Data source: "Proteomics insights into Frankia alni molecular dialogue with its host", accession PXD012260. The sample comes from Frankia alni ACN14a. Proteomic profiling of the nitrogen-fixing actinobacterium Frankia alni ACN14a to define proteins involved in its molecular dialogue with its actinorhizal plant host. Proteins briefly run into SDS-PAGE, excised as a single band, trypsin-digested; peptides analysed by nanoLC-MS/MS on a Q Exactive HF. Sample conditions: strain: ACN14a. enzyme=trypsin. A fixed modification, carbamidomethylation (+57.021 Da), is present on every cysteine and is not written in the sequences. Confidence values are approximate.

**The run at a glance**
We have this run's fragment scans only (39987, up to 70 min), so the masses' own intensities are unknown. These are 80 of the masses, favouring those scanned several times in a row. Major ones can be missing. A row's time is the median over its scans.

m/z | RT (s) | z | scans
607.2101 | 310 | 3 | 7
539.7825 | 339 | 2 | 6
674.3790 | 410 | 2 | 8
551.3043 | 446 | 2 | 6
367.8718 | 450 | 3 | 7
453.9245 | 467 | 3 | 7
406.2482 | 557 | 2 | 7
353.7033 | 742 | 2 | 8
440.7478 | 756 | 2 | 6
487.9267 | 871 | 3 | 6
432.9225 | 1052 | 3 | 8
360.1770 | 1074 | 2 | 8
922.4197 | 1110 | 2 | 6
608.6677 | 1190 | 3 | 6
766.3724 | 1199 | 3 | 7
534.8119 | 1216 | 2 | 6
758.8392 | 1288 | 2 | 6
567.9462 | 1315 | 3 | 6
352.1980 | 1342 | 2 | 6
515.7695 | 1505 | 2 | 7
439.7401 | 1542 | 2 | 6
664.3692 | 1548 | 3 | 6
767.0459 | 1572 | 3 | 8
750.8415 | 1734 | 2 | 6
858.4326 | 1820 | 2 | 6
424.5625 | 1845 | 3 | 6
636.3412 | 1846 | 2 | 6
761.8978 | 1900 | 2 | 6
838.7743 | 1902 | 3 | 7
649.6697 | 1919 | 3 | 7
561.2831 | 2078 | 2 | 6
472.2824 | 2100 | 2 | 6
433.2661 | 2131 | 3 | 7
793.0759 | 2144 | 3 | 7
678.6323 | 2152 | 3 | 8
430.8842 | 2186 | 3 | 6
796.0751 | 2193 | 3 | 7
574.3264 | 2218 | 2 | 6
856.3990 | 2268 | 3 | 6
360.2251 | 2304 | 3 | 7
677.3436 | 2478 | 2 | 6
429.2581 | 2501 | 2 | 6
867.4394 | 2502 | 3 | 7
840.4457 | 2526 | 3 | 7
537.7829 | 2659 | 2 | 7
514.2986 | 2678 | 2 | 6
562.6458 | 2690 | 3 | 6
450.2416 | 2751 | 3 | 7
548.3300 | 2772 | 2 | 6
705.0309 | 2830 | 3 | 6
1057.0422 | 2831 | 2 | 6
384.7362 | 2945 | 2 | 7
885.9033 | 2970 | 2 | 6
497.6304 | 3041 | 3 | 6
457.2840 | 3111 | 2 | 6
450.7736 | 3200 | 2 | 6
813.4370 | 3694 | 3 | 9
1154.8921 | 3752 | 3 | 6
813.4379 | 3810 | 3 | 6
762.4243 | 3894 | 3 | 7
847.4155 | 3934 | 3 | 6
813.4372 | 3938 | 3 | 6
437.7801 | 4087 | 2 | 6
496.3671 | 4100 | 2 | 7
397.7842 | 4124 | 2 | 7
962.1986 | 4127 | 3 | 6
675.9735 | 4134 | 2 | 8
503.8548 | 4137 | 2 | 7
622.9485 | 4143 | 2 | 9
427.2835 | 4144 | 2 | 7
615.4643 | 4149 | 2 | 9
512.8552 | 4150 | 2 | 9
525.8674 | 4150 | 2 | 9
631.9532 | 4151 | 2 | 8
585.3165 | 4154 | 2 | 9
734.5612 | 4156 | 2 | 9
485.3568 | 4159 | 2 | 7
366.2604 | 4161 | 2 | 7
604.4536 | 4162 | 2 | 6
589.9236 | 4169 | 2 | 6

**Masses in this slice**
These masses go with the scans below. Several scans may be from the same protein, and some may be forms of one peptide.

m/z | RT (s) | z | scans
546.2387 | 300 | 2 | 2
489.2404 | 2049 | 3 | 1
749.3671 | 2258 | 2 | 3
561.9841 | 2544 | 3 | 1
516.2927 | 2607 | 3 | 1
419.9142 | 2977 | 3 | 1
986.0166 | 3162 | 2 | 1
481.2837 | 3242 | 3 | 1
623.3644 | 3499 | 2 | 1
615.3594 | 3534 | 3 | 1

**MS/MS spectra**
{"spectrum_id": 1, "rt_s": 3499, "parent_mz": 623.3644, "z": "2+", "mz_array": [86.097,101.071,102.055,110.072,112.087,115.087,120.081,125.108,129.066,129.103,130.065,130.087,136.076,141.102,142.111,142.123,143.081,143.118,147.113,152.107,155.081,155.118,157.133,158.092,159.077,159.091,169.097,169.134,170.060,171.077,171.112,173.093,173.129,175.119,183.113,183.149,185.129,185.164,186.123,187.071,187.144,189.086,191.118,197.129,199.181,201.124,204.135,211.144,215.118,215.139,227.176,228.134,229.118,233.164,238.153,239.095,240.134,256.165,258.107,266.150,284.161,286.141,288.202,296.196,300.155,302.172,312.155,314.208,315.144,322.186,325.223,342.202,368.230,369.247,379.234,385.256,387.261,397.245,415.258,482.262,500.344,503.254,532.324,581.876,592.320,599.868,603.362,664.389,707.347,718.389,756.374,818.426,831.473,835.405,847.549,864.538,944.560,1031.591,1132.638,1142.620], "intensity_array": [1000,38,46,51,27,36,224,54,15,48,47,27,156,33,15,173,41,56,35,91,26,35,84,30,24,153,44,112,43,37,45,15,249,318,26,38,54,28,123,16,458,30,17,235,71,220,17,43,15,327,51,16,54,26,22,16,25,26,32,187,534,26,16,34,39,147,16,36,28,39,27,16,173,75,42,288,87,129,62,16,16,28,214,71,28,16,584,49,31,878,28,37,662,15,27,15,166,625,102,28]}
Suggested sequence: LTSLLDAFPLR
Conf.: high
Source protein: Alpha-1,4-glucan:maltose-1-phosphate maltosyltransferase (glgE, Q0RDE5)
Peak identities:
175.119 → y1
288.202 → y2
385.256 → y3
532.324 → y4
603.362 → y5
718.389 → y6
831.473 → y7
944.560 → y8
1031.591 → y9
1132.638 → y10
215.139 → b2
302.172 → b3
415.258 → b4
158.092 → y1-NH3
368.230 → y3-NH3
197.129 → b2-H2O
284.161 → b3-H2O
397.245 → b4-H2O
187.144 → a2
387.261 → a4
159.077 → DA-CO internal
171.077 → TS-H2O internal
173.129 → SL-CO internal
183.113 → SL-H2O internal
183.149 → PL-CO internal
187.071 → DA internal
189.086 → TS internal
199.181 → LL-CO internal
201.124 → SL internal
211.144 → PL internal
227.176 → LL internal
229.118 → LD internal
296.196 → SLL-H2O internal
300.155 → LDA internal
314.208 → SLL internal
342.202 → LLD internal
86.097 → L/I immonium
112.087 → R-NH3 immonium
120.081 → F immonium

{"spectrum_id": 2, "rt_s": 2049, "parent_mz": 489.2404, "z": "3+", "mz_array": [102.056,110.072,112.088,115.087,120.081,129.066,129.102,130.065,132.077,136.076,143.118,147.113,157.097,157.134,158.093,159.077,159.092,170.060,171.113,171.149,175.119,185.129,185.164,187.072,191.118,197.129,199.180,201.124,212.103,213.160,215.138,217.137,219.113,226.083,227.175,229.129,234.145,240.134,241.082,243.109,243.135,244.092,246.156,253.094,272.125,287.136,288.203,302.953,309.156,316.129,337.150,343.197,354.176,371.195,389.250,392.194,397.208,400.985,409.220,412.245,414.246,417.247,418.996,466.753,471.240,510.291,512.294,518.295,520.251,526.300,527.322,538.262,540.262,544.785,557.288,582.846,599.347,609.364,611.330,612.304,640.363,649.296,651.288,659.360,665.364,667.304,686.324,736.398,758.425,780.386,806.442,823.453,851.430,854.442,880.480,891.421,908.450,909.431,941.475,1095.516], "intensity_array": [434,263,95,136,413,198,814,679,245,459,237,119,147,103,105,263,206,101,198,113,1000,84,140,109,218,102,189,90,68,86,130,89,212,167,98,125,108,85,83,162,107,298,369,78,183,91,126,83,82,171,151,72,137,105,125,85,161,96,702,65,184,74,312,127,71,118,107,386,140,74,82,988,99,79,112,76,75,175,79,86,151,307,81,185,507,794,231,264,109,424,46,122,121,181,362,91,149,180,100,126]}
Suggested sequence: NQKWELEEYAR
Conf.: high
Source protein: Alpha-1,4-glucan:maltose-1-phosphate maltosyltransferase (glgE, Q0RDE5)
Peak identities:
175.119 → y1
246.156 → y2
409.220 → y3
538.262 → y4
667.304 → y5
780.386 → y6
909.431 → y7
1095.516 → y8
612.304 → y9++
243.109 → b2
557.288 → b4
686.324 → b5
158.093 → y1-NH3
229.129 → y2-NH3
392.194 → y3-NH3
520.251 → y4-H2O
649.296 → y5-H2O
891.421 → y7-H2O
226.083 → b2-NH3
354.176 → b3-NH3
540.262 → b4-NH3
102.056 → E immonium
112.088 → R-NH3 immonium
136.076 → Y immonium
159.092 → W immonium
Likely interfering peptide: AFVFISHR, 2+, precursor 488.77. Ions: b2 219.113, y4 512.294, y5 659.360, b6 665.364, y6 758.425

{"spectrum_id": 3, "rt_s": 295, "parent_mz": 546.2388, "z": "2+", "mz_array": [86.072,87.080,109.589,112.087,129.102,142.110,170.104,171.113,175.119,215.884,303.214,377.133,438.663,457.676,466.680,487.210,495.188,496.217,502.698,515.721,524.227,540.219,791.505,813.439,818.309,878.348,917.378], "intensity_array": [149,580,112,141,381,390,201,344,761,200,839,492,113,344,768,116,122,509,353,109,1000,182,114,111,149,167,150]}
Suggested sequence: none found

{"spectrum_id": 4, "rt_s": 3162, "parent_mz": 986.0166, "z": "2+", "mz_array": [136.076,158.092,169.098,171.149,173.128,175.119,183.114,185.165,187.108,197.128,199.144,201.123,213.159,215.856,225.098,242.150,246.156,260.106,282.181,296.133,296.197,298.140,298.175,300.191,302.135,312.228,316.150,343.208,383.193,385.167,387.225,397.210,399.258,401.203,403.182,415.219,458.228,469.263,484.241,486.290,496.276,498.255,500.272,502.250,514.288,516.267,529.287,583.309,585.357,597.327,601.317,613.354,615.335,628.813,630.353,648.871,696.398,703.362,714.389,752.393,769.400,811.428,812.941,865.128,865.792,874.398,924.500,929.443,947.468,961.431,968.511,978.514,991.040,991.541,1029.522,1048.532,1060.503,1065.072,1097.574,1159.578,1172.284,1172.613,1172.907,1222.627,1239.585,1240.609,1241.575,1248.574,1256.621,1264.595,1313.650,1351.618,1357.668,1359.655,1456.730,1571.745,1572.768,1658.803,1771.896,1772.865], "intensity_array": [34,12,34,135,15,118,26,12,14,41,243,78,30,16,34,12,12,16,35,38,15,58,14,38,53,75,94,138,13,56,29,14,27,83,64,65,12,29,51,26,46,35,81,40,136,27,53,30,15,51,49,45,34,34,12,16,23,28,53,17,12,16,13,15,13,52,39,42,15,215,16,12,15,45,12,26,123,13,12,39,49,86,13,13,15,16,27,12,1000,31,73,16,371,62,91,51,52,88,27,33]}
Suggested sequence: VVISDVTPVVSCGQWPAR as its M+1 isotope
Conf.: high
Source protein: Alpha-1,4-glucan:maltose-1-phosphate maltosyltransferase (glgE, Q0RDE5)
Peak identities:
175.119 → y1
246.156 → y2
343.208 → y3
529.287 → y4
874.398 → y7
961.431 → y8
1060.503 → y9
1159.578 → y10
1256.621 → y11
628.813 → y11++
1357.668 → y12
1456.730 → y13
1571.745 → y14
1658.803 → y15
1771.896 → y16
199.144 → b2
312.228 → b3
399.258 → b4
514.288 → b5
613.354 → b6
158.092 → y1-NH3
1239.585 → y11-NH3
496.276 → b5-H2O
696.398 → b7-H2O
171.149 → a2
486.290 → a5
585.357 → a6
169.098 → PA internal
173.128 → IS-CO internal
183.114 → IS-H2O internal
185.165 → VI-CO internal
187.108 → VS internal
197.128 → PV internal
201.123 → IS internal
213.159 → VI internal
282.181 → VIS-H2O internal
296.197 → PVV internal
298.140 → ISD-H2O internal
298.175 → VTP internal
300.191 → VIS internal
302.135 → SDV internal
316.150 → ISD internal
403.182 → SDVT internal
415.219 → VISD internal

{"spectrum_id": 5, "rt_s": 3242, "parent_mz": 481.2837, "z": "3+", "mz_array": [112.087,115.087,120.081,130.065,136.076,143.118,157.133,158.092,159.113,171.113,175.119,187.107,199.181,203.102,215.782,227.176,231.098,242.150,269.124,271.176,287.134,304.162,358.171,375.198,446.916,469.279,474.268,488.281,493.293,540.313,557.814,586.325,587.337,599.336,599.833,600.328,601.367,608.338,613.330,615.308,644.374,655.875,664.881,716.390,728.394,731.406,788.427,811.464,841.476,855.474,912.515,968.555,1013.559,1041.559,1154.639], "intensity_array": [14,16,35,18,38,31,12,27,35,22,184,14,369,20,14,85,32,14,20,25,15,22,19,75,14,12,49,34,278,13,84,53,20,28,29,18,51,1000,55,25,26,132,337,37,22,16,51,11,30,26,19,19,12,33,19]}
Suggested sequence: LLTEIRDLLAER
Conf.: high
Source protein: Large-conductance mechanosensitive channel (mscL, Q0RUG3)
Peak identities:
175.119 → y1
304.162 → y2
375.198 → y3
488.281 → y4
601.367 → y5
716.390 → y6
493.293 → y8++
557.814 → y9++
608.338 → y10++
664.881 → y11++
227.176 → b2
841.476 → b7
158.092 → y1-NH3
287.134 → y2-NH3
358.171 → y3-NH3
855.474 → y7-NH3
968.555 → y8-NH3
599.336 → y10-H2O++
655.875 → y11-H2O++
199.181 → a2
203.102 → TE-CO internal
231.098 → TE internal
112.087 → R-NH3 immonium
599.833 → y10-H2O++ isotope
Likely interfering peptide: AGGIVAALGSGLVAER, 3+, precursor 480.94. Ions: b6 469.279, y4 474.268, b7 540.313, y6 644.374, y7 731.406, y8 788.427

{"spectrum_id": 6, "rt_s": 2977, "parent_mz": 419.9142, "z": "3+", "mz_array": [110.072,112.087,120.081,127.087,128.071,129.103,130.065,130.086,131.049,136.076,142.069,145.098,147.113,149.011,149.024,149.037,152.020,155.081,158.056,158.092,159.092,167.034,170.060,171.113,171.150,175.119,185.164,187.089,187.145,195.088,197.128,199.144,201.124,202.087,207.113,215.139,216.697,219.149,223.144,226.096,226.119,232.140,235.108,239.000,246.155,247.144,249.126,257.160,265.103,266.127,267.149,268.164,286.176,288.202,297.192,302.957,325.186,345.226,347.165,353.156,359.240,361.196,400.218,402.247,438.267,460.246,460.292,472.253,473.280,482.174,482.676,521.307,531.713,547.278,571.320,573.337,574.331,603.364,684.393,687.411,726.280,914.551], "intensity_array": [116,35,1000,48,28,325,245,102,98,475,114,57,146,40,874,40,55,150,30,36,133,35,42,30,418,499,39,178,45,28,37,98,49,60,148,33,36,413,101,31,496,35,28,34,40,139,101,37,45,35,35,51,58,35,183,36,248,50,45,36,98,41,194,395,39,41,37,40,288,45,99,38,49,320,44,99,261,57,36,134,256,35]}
Suggested sequence: VFPGAVLTAGAVR
Conf.: high
Source protein: Nucleotide phosphorylase (FRAAL1255, Q0RRA4)
Peak identities:
175.119 → y1
345.226 → y3
402.247 → y4
473.280 → y5
574.331 → y6
687.411 → y7
914.551 → y10
247.144 → b2
472.253 → b5
571.320 → b6
158.092 → y1-NH3
257.160 → y2-NH3
219.149 → a2
226.119 → PGA internal
268.164 → LTA-H2O internal
286.176 → LTA internal
325.186 → PGAV internal
438.267 → PGAVL internal
112.087 → R-NH3 immonium
120.081 → F immonium

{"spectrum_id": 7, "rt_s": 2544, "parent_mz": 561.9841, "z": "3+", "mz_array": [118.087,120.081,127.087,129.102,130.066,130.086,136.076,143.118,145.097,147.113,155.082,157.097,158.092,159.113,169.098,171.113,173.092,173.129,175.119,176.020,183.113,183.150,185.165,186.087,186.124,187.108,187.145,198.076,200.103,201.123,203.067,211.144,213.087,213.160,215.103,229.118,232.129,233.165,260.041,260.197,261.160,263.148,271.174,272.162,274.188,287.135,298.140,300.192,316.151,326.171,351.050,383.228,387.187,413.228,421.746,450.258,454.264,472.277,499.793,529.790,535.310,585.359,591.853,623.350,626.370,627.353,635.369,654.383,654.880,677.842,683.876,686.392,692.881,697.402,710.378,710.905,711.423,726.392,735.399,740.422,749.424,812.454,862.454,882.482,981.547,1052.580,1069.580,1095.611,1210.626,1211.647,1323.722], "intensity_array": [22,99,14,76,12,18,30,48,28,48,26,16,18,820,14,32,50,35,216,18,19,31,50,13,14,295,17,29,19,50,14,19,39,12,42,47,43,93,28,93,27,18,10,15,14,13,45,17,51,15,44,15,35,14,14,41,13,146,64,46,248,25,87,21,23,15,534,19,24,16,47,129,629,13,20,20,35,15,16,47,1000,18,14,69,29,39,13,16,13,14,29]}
Suggested sequence: SVIDSIAVGRPVSVER
Conf.: high
Source protein: Nucleotide phosphorylase (FRAAL1255, Q0RRA4)
Peak identities:
175.119 → y1
421.746 → y7++
450.258 → y8++
535.310 → y10++
591.853 → y11++
635.369 → y12++
692.881 → y13++
749.424 → y14++
187.108 → b2
300.192 → b3
1095.611 → b11
158.092 → y1-NH3
287.135 → y2-NH3
882.482 → y8-NH3
1052.580 → y10-NH3
683.876 → y13-H2O++
740.422 → y14-H2O++
169.098 → b2-H2O
159.113 → a2
129.102 → VG-CO internal
143.118 → AV-CO internal
157.097 → VG internal
171.113 → AV internal
173.129 → SI-CO internal
183.113 → SI-H2O internal
185.165 → VI-CO internal
201.123 → SI internal
203.067 → DS internal
213.160 → VI internal
229.118 → ID internal
272.162 → SIA internal
298.140 → IDS-H2O internal
316.151 → IDS internal
383.228 → PVSV internal
387.187 → DSIA internal

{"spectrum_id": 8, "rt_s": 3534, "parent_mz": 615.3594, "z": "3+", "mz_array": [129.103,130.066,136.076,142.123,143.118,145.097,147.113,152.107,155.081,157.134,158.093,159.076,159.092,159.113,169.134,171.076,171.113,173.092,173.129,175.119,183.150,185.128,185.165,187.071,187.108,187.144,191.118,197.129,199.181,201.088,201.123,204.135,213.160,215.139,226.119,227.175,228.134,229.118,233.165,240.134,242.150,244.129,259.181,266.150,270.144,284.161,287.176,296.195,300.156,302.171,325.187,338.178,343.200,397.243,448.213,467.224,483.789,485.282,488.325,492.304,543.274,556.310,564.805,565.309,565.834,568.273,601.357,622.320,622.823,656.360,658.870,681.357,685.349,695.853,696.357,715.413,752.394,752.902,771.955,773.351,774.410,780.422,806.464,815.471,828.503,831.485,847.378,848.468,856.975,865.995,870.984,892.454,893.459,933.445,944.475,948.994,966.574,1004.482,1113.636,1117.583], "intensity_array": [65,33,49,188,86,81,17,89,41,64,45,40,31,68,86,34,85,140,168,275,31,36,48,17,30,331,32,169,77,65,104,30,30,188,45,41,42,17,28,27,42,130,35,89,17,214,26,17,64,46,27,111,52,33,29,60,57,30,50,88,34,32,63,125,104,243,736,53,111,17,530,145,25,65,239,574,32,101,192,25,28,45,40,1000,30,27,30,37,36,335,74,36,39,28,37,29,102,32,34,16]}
Compared with scan 1, the neutral mass is about 598.34 Da heavier. The peaks in common include scan 1's b2, b3 and y1.
Suggested sequence: LTSLLDAFPLRELVTR
Conf.: high
Source protein: Alpha-1,4-glucan:maltose-1-phosphate maltosyltransferase (glgE, Q0RDE5)
Peak identities:
175.119 → y1
492.304 → y8++
565.834 → y9++
601.357 → y10++
658.870 → y11++
715.413 → y12++
771.955 → y13++
815.471 → y14++
865.995 → y15++
215.139 → b2
302.171 → b3
158.093 → y1-NH3
966.574 → y8-NH3
483.789 → y8-NH3++
1113.636 → y9-NH3
806.464 → y14-H2O++
197.129 → b2-H2O
284.161 → b3-H2O
397.243 → b4-H2O
187.144 → a2
159.076 → DA-CO internal
173.129 → SL-CO internal
185.165 → LV-CO internal
187.071 → DA internal
199.181 → LL-CO internal
201.123 → SL internal
213.160 → LV internal
227.175 → LL internal
229.118 → LD internal
300.156 → LDA internal

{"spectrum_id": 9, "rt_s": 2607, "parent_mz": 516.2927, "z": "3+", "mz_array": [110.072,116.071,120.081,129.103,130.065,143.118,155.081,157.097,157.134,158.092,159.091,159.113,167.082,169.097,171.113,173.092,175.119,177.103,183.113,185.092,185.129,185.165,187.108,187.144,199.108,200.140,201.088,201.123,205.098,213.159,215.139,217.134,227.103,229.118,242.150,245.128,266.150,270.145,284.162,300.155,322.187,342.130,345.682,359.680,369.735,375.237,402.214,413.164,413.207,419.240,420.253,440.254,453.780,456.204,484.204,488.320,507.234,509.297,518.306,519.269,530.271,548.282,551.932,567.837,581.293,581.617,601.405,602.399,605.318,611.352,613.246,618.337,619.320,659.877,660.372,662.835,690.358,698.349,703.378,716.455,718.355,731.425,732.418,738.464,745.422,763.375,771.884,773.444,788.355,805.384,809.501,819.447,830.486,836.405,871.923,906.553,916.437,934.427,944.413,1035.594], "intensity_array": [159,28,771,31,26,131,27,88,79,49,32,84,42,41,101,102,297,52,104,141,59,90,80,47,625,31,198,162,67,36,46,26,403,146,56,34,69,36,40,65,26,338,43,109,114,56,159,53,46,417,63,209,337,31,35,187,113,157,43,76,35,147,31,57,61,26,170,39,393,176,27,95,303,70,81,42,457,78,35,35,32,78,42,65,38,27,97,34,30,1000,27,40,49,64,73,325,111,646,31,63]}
Suggested sequence: LDPSVEPAHILTVR
Conf.: high
Source protein: Alpha-1,4-glucan:maltose-1-phosphate maltosyltransferase (glgE, Q0RDE5)
Peak identities:
175.119 → y1
375.237 → y3
488.320 → y4
601.405 → y5
738.464 → y6
369.735 → y6++
809.501 → y7
906.553 → y8
453.780 → y8++
1035.594 → y9
518.306 → y9++
567.837 → y10++
611.352 → y11++
659.877 → y12++
440.254 → y12+++
229.118 → b2
413.207 → b4
158.092 → y1-NH3
509.297 → y9-H2O++
201.123 → a2
266.150 → PSV-H2O internal
284.162 → PSV internal
322.187 → AHI internal
419.240 → PAHI internal
581.293 → PSVEPA internal
110.072 → H immonium
660.372 → y12++ isotope

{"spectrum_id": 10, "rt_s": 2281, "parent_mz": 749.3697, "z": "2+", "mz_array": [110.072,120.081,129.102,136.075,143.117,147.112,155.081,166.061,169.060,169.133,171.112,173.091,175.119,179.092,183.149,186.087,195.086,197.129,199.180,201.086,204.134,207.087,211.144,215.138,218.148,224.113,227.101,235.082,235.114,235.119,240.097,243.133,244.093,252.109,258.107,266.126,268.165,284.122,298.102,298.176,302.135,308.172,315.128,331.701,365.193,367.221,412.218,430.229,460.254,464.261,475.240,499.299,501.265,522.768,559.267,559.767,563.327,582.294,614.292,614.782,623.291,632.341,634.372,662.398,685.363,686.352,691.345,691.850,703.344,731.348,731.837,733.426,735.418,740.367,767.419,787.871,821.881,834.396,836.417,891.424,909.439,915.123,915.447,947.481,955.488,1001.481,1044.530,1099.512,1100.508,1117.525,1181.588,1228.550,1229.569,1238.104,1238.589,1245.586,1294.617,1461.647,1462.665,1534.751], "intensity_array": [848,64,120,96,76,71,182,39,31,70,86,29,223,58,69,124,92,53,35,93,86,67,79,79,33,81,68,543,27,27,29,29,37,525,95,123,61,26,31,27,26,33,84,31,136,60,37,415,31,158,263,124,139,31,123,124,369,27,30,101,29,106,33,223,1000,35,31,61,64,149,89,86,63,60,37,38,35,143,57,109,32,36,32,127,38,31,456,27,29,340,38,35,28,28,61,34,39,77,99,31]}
Suggested sequence: unassigned

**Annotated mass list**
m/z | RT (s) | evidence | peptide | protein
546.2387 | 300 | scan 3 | unlabelled | -
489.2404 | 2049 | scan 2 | NQKWELEEYAR | glgE
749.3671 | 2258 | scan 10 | unlabelled | -
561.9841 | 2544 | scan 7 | SVIDSIAVGRPVSVER | Nucleotide phosphorylase (Q0RRA4)
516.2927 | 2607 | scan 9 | LDPSVEPAHILTVR | glgE
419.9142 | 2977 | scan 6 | VFPGAVLTAGAVR | Nucleotide phosphorylase (Q0RRA4)
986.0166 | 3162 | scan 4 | VVISDVTPVVSCGQWPAR as its M+1 isotope | glgE
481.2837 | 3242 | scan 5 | LLTEIRDLLAER | mscL
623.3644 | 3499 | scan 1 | LTSLLDAFPLR | glgE
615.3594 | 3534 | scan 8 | LTSLLDAFPLRELVTR | glgE

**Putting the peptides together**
- Scans 1, 2, 4, 8 and 9: 5 peptides of Alpha-1,4-glucan:maltose-1-phosphate maltosyltransferase (glgE, Q0RDE5). These scans cover residues 18-35, 181-196, 452-462 and 669-682 of its 685 residues.
- Scans 6 and 7: 2 peptides of Nucleotide phosphorylase (FRAAL1255, Q0RRA4). These scans cover residues 155-170 and 314-326 of its 332 residues.